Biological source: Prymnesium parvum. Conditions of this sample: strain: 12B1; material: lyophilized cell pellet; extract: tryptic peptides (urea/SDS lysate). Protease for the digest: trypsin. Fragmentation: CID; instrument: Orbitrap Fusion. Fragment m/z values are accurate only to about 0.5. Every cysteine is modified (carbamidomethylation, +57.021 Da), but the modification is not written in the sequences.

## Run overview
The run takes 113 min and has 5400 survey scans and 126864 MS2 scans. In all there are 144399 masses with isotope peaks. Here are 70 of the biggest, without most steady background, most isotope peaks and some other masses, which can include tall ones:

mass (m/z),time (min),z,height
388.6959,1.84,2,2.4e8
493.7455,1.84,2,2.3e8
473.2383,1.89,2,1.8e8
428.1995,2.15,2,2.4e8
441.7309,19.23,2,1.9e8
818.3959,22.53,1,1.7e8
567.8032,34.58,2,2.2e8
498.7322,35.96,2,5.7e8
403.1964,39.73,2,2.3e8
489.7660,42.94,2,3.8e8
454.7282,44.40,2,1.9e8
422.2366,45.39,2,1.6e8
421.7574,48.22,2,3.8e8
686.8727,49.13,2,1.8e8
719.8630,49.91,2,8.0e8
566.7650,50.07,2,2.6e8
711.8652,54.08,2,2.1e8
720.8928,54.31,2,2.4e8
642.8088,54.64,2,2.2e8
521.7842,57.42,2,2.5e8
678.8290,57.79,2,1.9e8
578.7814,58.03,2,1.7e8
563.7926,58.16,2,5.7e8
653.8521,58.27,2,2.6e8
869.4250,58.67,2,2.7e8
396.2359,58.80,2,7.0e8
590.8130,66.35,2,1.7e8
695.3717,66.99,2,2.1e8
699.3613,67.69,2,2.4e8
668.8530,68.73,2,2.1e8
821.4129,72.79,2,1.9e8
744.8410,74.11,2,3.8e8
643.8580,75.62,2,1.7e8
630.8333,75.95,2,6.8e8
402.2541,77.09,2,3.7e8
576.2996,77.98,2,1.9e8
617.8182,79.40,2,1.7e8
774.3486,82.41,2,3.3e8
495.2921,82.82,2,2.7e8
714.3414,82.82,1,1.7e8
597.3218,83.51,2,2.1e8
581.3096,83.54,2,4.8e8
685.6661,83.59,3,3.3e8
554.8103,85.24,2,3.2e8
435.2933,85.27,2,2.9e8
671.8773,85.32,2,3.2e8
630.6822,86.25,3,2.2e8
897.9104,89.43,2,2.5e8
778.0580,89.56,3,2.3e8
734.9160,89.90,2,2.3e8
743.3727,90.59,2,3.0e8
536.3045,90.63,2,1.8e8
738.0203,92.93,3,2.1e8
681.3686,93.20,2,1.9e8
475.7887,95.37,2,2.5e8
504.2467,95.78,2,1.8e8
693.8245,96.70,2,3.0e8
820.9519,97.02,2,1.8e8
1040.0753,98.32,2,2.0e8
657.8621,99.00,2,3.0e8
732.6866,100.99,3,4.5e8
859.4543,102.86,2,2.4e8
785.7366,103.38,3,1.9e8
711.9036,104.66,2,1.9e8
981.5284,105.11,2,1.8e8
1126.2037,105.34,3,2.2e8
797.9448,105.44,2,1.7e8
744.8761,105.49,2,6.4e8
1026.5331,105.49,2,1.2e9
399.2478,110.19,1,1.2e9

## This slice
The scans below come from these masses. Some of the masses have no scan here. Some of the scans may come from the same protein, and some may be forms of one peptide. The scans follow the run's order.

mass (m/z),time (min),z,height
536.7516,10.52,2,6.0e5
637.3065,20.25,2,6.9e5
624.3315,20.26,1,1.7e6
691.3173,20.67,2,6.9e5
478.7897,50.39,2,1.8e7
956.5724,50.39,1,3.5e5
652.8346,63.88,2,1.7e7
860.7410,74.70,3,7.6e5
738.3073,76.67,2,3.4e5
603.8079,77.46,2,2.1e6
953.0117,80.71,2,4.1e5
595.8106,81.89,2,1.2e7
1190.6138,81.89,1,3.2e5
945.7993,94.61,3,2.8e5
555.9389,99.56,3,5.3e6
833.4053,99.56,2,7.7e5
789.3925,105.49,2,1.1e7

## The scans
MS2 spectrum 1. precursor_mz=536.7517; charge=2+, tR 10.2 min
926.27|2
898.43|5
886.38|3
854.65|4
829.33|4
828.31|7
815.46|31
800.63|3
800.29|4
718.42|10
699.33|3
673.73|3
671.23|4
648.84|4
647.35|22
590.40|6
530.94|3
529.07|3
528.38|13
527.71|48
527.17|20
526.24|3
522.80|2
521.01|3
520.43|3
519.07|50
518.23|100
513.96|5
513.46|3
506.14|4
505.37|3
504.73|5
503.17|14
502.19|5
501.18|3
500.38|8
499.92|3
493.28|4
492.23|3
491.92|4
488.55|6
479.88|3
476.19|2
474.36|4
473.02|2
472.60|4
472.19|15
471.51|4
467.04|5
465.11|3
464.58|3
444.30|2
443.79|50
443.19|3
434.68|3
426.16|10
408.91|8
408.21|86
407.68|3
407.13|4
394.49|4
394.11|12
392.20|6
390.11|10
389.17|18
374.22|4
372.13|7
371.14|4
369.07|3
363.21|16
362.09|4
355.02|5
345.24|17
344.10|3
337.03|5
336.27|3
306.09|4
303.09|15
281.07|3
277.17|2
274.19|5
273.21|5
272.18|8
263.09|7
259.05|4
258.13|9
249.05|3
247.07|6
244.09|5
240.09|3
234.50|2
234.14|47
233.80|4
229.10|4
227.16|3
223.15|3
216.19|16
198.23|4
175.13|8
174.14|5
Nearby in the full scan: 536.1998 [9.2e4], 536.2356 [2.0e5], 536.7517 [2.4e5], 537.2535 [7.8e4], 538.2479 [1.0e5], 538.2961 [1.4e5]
Suggested sequence: ADAPAGSEAQR - 0.99
Fragment assignments: 175.13 y1 | 240.09 b3-H2O | 258.13 b3 | 303.09 y2 | 374.22 y3 | 408.21 y8^2 or b5-H2O | 426.16 b5 | 443.79 y9^2 | 503.17 y4 | 527.71 precursor-H2O^2 | 590.40 y5 | 647.35 y6 | 699.33 b8 | 718.42 y7 | 815.46 y8 | 886.38 y9 | 898.43 b10

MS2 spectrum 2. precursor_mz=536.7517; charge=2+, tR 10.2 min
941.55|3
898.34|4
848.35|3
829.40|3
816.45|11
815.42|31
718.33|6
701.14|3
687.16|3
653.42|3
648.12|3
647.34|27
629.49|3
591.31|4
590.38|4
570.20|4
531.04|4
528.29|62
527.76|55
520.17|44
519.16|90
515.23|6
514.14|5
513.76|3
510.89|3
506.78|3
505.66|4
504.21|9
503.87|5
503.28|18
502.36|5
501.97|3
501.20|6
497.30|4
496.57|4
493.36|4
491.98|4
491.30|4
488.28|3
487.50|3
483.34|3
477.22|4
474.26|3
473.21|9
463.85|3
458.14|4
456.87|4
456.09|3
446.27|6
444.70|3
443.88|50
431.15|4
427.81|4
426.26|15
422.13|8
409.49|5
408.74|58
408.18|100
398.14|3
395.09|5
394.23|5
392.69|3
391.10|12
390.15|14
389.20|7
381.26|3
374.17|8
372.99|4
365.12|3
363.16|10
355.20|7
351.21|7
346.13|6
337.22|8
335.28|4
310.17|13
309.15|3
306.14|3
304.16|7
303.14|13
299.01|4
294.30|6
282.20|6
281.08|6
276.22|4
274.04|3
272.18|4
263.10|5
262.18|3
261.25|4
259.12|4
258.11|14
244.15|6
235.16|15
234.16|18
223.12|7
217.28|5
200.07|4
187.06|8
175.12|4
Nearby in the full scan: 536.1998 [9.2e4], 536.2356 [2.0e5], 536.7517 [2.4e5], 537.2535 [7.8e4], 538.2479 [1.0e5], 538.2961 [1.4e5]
Same precursor as scan 1 and at about the same time. The peaks in common include scan 1's y2, y3, y4, y5, y6, y7, y8 and y9^2.
Suggested sequence: ADAPAGSEAQR - 0.99
Fragment assignments: 175.12 y1 | 187.06 b2 | 258.11 b3 | 303.14 y2 | 337.22 b4-H2O | 355.20 b4 | 374.17 y3 | 408.18 y8^2 or b5-H2O | 426.26 b5 | 443.88 y9^2 | 483.34 b6 | 503.28 y4 | 527.76 precursor-H2O^2 | 570.20 b7 | 590.38 y5 | 647.34 y6 | 718.33 y7 | 815.42 y8 | 816.45 y8+i | 898.34 b10

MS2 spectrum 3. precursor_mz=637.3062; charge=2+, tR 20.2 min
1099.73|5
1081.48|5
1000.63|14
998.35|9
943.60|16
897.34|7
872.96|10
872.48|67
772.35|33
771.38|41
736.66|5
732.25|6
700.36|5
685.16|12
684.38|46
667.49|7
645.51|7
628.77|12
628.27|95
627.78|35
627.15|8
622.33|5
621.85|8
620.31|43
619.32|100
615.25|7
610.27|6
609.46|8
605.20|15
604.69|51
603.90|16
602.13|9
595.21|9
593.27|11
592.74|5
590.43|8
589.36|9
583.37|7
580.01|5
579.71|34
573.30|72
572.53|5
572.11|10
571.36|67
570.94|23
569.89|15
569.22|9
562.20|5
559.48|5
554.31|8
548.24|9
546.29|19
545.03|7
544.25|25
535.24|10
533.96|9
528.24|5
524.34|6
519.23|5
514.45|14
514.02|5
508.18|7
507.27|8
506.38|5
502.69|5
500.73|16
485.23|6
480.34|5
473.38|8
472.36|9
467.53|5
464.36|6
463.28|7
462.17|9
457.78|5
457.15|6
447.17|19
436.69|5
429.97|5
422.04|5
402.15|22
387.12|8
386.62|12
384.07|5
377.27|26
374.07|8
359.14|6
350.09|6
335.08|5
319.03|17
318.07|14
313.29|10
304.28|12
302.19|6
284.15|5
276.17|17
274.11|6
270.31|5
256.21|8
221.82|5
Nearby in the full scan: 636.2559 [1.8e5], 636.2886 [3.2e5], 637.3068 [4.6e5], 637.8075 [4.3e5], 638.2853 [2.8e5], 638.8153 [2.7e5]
Suggested sequence: DASGATSLGHTTR - 0.99
Fragment assignments: 274.11 b3 | 276.17 y2 | 377.27 y3 | 384.07 b5-H2O | 402.15 b5 | 436.69 y8^2 | 472.36 y9^2 | 485.23 b6-H2O | 500.73 y10^2 | 544.25 y11^2 | 554.31 y5-NH3 | 562.20 a7 | 571.36 y5 | 579.71 y12^2 | 628.27 precursor-H2O^2 | 684.38 y6 | 771.38 y7 | 872.48 y8 | 897.34 b10 | 943.60 y9 | 998.35 b11 | 1000.63 y10 | 1081.48 b12-H2O

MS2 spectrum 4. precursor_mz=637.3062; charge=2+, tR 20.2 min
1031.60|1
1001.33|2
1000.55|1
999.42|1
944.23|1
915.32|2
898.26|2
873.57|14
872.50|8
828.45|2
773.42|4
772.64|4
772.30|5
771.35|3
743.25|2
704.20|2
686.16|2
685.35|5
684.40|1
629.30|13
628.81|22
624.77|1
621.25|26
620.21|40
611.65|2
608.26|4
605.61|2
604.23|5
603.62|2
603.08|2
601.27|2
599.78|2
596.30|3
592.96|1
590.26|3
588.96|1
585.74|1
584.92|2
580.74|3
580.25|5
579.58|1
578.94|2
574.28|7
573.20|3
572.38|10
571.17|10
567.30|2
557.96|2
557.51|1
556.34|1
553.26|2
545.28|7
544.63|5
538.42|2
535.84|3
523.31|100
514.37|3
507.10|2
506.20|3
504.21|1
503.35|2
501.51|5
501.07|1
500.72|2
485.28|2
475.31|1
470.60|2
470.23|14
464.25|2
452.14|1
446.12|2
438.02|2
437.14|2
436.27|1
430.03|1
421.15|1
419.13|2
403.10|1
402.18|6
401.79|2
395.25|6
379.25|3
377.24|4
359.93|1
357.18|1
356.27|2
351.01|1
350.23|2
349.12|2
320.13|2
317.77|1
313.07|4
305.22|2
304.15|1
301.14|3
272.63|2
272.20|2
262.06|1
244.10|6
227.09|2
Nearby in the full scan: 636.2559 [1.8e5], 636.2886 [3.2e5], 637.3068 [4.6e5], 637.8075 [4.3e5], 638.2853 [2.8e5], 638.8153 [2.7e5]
The same precursor as scan 3 and at about the same time. The peaks in common include scan 3's b5, y3, y5, y7 and y8.
Suggested sequence: DASGATSLGHTTR - 0.99
Fragment assignments: 313.07 b4-H2O | 377.24 y3 | 402.18 b5 | 403.10 b5+i | 485.28 b6-H2O | 514.37 y4 | 553.26 y5-H2O | 571.17 y5 | 572.38 b7-H2O | 573.20 b7-H2O+i | 590.26 b7 | 685.35 b8-H2O | 686.16 b8-H2O+i | 771.35 y7 | 872.50 y8

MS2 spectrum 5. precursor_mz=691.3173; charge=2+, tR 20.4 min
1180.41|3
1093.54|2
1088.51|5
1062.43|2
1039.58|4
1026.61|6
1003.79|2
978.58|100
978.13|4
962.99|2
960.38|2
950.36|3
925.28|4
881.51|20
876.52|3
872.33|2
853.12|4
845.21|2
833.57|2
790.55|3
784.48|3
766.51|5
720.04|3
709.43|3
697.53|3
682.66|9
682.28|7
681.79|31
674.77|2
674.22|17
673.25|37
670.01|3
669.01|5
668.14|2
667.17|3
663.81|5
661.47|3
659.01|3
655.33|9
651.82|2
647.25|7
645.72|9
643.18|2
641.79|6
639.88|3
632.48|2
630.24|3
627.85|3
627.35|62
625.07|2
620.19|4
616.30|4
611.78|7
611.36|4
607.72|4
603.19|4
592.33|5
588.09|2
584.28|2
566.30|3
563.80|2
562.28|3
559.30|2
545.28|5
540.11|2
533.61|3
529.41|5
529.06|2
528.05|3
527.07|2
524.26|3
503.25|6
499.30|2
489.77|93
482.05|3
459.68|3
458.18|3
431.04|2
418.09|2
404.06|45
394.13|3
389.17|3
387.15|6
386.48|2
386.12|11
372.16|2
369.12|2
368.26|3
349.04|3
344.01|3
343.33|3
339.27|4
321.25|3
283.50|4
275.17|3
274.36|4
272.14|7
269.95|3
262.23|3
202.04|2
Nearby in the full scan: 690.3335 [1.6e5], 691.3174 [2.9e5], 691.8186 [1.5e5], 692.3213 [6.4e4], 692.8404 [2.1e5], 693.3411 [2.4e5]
Suggested sequence: NSSDPPPASGEAPR - 0.99
Fragment assignments: 202.04 b2 | 343.33 y3 | 386.12 b4-H2O | 404.06 b4 | 489.77 y10^2 | 529.41 y5 | 616.30 y6 | 784.48 y8 | 881.51 y9 | 978.58 y10 | 1039.58 b11

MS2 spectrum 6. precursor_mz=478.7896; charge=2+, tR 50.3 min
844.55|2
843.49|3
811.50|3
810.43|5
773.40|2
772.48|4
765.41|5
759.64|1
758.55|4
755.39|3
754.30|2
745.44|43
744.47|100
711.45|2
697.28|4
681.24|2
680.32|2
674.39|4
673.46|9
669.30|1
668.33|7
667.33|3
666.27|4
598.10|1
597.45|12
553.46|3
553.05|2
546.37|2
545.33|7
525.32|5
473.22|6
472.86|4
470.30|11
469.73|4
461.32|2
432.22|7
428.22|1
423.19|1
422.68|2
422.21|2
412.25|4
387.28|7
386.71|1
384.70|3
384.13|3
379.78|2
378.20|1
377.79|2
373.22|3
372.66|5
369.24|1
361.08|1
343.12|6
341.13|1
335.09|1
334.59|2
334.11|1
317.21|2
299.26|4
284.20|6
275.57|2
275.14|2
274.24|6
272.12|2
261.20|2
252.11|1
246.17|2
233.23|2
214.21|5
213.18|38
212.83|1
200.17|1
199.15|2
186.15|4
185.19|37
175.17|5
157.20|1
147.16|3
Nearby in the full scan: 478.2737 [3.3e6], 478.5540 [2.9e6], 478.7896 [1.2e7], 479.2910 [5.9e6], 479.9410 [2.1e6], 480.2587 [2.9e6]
Suggested sequence: LVAQIDAVK - 0.99
Fragment assignments: 147.16 y1 | 185.19 a2 | 213.18 b2 | 246.17 y2 | 284.20 b3 | 299.26 y3-H2O | 317.21 y3 | 412.25 b4 | 432.22 y4 | 525.32 b5 | 545.33 y5 | 546.37 y5+i | 673.46 y6 | 674.39 y6+i | 744.47 y7 | 745.44 y7+i | 810.43 b8 | 811.50 b8+i | 843.49 y8 | 844.55 y8+i

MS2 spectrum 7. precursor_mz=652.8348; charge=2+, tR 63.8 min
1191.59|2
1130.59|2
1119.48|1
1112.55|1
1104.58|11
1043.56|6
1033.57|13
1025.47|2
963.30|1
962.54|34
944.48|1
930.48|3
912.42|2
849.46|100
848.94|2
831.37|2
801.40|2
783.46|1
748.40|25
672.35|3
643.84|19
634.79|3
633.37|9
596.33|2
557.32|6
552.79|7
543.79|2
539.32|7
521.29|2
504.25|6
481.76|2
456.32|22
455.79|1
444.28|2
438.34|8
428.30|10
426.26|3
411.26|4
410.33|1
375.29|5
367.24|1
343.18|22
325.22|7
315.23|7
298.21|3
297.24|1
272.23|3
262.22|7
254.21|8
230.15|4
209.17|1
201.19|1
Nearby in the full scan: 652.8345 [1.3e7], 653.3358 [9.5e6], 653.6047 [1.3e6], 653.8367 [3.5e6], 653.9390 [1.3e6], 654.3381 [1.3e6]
Suggested sequence: LSAAITDEELSR - 0.99
Fragment assignments: 201.19 b2 | 254.21 b3-H2O | 262.22 y2 | 272.23 b3 | 315.23 a4 | 325.22 b4-H2O | 343.18 b4 | 375.29 y3 | 428.30 a5 | 438.34 b5-H2O | 456.32 b5 | 481.76 y8^2 | 504.25 y4 | 539.32 b6-H2O | 552.79 y10^2 | 557.32 b6 | 596.33 y11^2 | 633.37 y5 | 643.84 precursor-H2O^2 | 672.35 b7 | 748.40 y6 | 783.46 b8-H2O | 801.40 b8 | 831.37 y7-H2O | 849.46 y7 | 930.48 b9 | 944.48 y8-H2O | 962.54 y8 | 1033.57 y9 | 1043.56 b10 | 1104.58 y10 | 1112.55 b11-H2O | 1130.59 b11

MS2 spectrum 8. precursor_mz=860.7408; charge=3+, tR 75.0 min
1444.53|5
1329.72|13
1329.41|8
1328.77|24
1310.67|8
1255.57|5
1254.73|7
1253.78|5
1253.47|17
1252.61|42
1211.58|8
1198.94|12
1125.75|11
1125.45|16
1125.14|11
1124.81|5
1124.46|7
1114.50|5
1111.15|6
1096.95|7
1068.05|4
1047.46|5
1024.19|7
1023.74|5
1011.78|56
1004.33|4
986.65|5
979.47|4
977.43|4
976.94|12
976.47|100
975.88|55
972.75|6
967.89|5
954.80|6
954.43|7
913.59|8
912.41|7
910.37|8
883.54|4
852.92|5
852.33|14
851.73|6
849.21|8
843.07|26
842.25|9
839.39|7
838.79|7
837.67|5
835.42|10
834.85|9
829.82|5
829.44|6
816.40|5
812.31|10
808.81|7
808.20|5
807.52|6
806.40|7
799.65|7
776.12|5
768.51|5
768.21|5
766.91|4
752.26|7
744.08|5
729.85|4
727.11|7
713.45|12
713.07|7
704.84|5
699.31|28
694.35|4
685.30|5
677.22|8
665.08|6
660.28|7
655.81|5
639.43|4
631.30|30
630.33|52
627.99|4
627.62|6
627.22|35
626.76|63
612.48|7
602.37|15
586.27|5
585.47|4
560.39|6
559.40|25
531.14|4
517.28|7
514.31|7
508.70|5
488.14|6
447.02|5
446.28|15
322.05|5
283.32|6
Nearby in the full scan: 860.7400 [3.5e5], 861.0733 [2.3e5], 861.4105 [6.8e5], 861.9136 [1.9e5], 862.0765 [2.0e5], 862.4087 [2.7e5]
Suggested sequence: AIFGGLAPGKPM(ox)ATPPSNYEGGEM(ox)R - 0.99
Fragment assignments: 446.28 b5 | 559.40 b6 | 560.39 b6+i | 602.37 a7 | 626.76 y11^2 | 630.33 b7 | 665.08 b14^2 | 677.22 y12^2 or y6-NH3 | 694.35 y6 | 834.85 y15^2 | 839.39 y7-H2O | 954.43 y8-NH3 | 975.88 y18^2 | 1011.78 y19^2 | 1068.05 y20^2 | 1125.45 y22^2 | 1198.94 y23^2 | 1252.61 y11 | 1253.47 y11+i | 1310.67 b14-H2O | 1328.77 b14

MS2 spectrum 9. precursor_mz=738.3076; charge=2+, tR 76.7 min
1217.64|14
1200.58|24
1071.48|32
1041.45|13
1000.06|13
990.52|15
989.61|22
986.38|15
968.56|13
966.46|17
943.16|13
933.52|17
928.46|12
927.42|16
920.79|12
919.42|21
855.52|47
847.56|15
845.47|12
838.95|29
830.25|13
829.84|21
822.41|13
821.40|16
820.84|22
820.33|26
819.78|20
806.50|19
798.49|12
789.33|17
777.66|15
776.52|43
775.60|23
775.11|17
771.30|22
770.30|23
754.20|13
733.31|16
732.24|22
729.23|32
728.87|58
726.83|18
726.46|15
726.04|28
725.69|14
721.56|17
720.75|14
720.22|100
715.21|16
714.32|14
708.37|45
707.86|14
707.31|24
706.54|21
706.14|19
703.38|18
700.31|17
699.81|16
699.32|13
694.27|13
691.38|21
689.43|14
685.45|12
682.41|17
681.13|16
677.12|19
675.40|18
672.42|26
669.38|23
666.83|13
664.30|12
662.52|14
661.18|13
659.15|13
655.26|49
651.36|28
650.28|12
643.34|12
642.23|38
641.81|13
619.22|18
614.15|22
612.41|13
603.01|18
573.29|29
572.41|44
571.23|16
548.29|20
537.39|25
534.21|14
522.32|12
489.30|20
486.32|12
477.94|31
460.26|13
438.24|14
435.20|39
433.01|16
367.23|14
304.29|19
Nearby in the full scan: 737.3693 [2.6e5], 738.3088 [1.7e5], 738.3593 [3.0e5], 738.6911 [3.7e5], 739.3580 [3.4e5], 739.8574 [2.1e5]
Suggested sequence: SSTEDTFCIMER - 0.90
Fragment assignments: 304.29 y2 | 435.20 y3 | 548.29 y4 | 691.38 y5-NH3 | 708.37 y5 | 728.87 precursor-H2O^2 | 855.52 y6 | 1041.45 b9 | 1071.48 y8 | 1200.58 y9

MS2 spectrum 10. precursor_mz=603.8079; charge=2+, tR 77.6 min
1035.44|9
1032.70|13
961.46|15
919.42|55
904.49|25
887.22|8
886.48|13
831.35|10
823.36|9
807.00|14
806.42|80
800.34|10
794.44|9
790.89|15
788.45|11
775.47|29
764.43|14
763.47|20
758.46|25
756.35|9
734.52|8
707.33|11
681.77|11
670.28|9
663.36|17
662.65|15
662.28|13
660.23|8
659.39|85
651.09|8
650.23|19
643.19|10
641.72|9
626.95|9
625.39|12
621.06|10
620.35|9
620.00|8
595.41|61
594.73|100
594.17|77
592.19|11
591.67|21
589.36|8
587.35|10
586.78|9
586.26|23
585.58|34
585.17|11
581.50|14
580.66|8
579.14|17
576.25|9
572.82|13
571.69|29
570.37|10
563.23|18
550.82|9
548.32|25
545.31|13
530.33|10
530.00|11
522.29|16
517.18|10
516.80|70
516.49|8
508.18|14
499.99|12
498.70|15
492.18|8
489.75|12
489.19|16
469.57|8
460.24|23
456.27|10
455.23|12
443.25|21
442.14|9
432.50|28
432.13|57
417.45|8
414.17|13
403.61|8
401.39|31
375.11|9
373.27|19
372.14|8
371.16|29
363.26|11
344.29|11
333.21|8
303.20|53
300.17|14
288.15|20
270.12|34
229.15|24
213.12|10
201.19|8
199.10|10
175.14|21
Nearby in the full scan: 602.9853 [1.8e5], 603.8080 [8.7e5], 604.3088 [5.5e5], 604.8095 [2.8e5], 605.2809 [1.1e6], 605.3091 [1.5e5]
Suggested sequence: SSLLM(ox)NLEQR - 0.99
Fragment assignments: 175.14 b2 or y1 | 270.12 b3-H2O | 288.15 b3 | 303.20 y2 | 373.27 a4 | 401.39 b4 | 432.13 y3 | 516.80 y8^2 | 530.33 b5-H2O | 545.31 y4 | 548.32 b5 | 594.73 precursor-H2O^2 | 659.39 y5 | 660.23 y5+i | 662.28 b6 | 758.46 b7-NH3 | 775.47 b7 | 788.45 y6-H2O | 806.42 y6 | 886.48 b8-H2O | 904.49 b8 | 919.42 y7

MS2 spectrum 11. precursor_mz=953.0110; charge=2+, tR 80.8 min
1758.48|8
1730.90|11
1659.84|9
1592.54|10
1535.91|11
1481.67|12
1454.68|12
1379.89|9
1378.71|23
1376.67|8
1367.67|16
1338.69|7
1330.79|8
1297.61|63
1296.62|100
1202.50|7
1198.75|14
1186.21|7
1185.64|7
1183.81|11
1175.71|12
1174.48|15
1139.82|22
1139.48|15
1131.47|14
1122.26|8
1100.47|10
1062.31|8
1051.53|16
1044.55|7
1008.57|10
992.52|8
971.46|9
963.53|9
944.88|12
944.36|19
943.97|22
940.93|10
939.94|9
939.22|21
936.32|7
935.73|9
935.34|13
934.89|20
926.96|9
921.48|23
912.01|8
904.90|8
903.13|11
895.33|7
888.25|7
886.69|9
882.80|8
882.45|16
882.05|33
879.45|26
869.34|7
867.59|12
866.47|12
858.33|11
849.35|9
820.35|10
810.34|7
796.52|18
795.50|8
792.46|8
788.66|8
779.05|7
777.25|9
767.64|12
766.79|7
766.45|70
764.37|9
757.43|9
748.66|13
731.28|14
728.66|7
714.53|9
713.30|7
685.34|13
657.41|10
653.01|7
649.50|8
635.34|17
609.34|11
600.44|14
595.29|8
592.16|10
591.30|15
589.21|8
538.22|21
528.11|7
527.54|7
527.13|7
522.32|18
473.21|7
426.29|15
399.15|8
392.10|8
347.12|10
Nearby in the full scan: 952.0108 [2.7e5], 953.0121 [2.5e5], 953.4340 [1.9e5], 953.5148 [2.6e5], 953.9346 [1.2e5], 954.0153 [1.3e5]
Suggested sequence: AAPIANGGAMTALPAAPSPVK - 0.99
Fragment assignments: 527.13 y5 | 538.22 b6 | 595.29 b7 | 635.34 b8-NH3 | 766.45 y8 | 879.45 y9 | 882.05 y19^2 | 943.97 precursor-H2O^2 | 1051.53 y11 | 1139.48 b13 | 1367.67 y15 | 1378.71 b16 | 1379.89 b16+i | 1481.67 y16 | 1659.84 b19 | 1730.90 a20

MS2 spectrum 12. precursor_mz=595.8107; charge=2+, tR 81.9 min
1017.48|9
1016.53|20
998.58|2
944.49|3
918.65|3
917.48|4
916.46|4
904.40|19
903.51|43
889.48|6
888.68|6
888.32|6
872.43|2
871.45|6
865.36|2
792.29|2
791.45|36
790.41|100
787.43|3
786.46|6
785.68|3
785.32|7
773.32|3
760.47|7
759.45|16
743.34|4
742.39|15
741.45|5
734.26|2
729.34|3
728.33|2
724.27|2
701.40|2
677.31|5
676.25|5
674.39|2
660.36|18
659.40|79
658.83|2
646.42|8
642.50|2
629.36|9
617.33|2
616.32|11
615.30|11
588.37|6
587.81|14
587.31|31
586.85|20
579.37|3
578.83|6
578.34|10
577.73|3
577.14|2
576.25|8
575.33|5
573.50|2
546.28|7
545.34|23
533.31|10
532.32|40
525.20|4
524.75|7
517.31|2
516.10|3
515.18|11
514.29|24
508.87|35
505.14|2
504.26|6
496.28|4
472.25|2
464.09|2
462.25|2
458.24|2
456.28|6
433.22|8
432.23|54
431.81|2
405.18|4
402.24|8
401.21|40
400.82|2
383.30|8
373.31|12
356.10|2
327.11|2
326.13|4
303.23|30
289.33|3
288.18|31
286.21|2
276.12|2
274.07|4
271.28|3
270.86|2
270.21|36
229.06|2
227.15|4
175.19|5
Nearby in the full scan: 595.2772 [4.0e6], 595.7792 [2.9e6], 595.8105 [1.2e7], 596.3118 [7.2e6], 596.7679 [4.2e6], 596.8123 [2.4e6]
Compared with scan 10, this peptide measures about 15.99 Da lighter. Recurring here: that scan's b3, b4, y2, y3, y4 and y5. Moved by the same mass: that scan's b5 to 532.32, b6 to 646.42, b7 to 759.45, y6 to 790.41, y7 to 903.51.
Suggested sequence: SSLLMNLEQR - 0.99
Fragment assignments: 270.21 b3-H2O | 288.18 b3 | 303.23 y2 | 373.31 a4 | 383.30 b4-H2O | 401.21 b4 | 402.24 b4+i | 432.23 y3 | 433.22 y3+i | 508.87 y8^2 | 514.29 b5-H2O | 515.18 b5-H2O+i | 532.32 b5 | 533.31 b5+i | 545.34 y4 | 546.28 y4+i | 586.85 precursor-H2O^2 | 629.36 b6-NH3 | 646.42 b6 | 659.40 y5 | 660.36 y5+i | 741.45 b7-H2O | 742.39 b7-NH3 | 743.34 b7-NH3+i | 759.45 b7 | 760.47 b7+i | 790.41 y6 | 791.45 y6+i | 871.45 b8-NH3 | 872.43 b8-NH3+i | 903.51 y7 | 904.40 y7+i | 1016.53 b9 or y8

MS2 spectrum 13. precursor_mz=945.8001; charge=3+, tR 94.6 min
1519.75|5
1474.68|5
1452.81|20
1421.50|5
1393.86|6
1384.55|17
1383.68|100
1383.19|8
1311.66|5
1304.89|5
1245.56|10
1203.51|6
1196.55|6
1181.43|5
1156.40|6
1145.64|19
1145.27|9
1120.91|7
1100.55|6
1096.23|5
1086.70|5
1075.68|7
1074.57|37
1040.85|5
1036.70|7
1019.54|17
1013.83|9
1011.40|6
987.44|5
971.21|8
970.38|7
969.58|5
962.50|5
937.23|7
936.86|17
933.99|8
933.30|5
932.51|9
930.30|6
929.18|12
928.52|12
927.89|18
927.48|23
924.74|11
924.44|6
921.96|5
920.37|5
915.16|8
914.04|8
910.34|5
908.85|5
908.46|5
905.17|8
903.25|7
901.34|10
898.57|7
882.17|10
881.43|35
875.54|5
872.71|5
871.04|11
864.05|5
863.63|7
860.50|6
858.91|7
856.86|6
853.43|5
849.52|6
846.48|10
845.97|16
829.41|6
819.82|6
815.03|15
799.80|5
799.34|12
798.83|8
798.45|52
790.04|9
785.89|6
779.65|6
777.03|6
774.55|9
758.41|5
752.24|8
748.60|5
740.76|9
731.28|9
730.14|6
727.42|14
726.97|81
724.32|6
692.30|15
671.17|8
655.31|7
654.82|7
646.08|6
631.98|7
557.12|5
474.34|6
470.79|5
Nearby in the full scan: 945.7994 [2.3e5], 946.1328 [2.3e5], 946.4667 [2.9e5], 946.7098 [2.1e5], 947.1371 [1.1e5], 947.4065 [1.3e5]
Suggested sequence: GLM(ox)LQSHEEDNLPPLAFEPGVAGAAQK - 0.99
Fragment assignments: 474.34 y5 | 692.30 b12^2 | 726.97 y15^2 | 740.76 b13^2 | 774.55 y16-H2O^2 | 798.45 y9 | 845.97 b15^2 | 881.43 b16^2 | 927.48 y10 | 962.50 y19^2 | 1019.54 b18^2 | 1074.57 y11 | 1075.68 y11+i | 1145.64 y12 | 1245.56 b24^2 | 1383.68 b12 | 1384.55 b12+i | 1452.81 y15

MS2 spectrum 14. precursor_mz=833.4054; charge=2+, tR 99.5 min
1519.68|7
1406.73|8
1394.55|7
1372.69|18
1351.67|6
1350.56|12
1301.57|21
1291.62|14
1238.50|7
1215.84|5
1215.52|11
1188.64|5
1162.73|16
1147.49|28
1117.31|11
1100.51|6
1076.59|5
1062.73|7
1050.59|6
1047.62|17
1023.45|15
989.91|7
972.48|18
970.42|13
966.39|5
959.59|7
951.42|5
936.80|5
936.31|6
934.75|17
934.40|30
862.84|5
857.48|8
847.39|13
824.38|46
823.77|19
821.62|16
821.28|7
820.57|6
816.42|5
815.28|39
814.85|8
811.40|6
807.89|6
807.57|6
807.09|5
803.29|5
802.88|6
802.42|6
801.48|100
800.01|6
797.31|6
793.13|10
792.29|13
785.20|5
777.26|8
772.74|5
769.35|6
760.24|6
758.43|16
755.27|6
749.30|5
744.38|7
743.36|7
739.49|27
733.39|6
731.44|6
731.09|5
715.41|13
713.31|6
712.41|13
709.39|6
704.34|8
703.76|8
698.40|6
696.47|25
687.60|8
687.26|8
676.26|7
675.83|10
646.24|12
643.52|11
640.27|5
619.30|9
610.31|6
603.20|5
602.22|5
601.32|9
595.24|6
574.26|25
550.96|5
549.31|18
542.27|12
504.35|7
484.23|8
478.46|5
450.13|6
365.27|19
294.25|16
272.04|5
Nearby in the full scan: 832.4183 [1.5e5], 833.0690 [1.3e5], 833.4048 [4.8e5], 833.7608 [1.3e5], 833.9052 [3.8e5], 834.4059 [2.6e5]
Suggested sequence: TSADEDLTHFALAFK - 0.99
Fragment assignments: 294.25 y2 | 365.27 y3 | 478.46 y4 | 504.35 b5 | 549.31 y5 | 601.32 b6-H2O | 619.30 b6 | 696.47 y6 | 704.34 a7 or y12^2 | 739.49 y13^2 | 815.28 b8-H2O | 824.38 precursor-H2O^2 | 934.40 y8 | 970.42 b9 | 1047.62 y9 | 1117.31 b10 | 1162.73 y10 | 1188.64 b11 | 1291.62 y11 | 1301.57 b12 | 1372.69 b13 | 1406.73 y12 | 1519.68 b14

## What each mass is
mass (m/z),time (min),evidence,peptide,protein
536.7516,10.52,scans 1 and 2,ADAPAGSEAQR,Mitochondrial import inner membrane translocase subunit Tim21 (A0AB34JEI2)
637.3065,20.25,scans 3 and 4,DASGATSLGHTTR,ABM domain-containing protein (A0AB34JQH7)
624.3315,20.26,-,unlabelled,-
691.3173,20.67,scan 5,NSSDPPPASGEAPR,Mitochondrial import inner membrane translocase subunit Tim21 (A0AB34JEI2)
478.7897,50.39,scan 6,LVAQIDAVK,Mitochondrial-processing peptidase subunit alpha (A0AB34J273)
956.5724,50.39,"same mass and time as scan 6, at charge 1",LVAQIDAVK,Mitochondrial-processing peptidase subunit alpha (A0AB34J273)
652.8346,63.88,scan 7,LSAAITDEELSR,Mitochondrial-processing peptidase subunit alpha (A0AB34J273)
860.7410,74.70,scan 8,AIFGGLAPGKPM(ox)ATPPSNYEGGEM(ox)R,Mitochondrial-processing peptidase subunit alpha (A0AB34J273)
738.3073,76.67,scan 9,SSTEDTFCIMER,ABM domain-containing protein (A0AB34JQH7)
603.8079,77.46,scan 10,SSLLM(ox)NLEQR,Mitochondrial-processing peptidase subunit alpha (A0AB34J273)
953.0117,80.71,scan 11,AAPIANGGAMTALPAAPSPVK,ABM domain-containing protein (A0AB34JQH7)
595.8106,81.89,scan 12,SSLLMNLEQR,Mitochondrial-processing peptidase subunit alpha (A0AB34J273)
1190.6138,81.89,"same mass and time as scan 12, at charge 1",SSLLMNLEQR,Mitochondrial-processing peptidase subunit alpha (A0AB34J273)
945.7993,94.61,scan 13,GLM(ox)LQSHEEDNLPPLAFEPGVAGAAQK,Mitochondrial import inner membrane translocase subunit Tim21 (A0AB34JEI2)
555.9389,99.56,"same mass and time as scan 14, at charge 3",TSADEDLTHFALAFK,Mitochondrial-processing peptidase subunit alpha (A0AB34J273)
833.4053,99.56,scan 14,TSADEDLTHFALAFK,Mitochondrial-processing peptidase subunit alpha (A0AB34J273)
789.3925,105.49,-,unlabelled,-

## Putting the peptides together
- Scans 1, 2, 5 and 13: 3 peptides of Mitochondrial import inner membrane translocase subunit Tim21 (AB1Y20_023676, A0AB34JEI2). These scans cover residues 37-50 and 62-99 of its 252 residues.
- Scans 3, 4, 9 and 11: 3 peptides of ABM domain-containing protein (AB1Y20_018335, A0AB34JQH7). These scans cover residues 326-346, 393-404 and 816-828 of its 962 residues.
- Scans 6, 7, 8, 10, 12 and 14: 5 peptides of Mitochondrial-processing peptidase subunit alpha (AB1Y20_007074, A0AB34J273). These scans cover residues 250-289, 379-390, 397-406 and 429-437 of its 475 residues.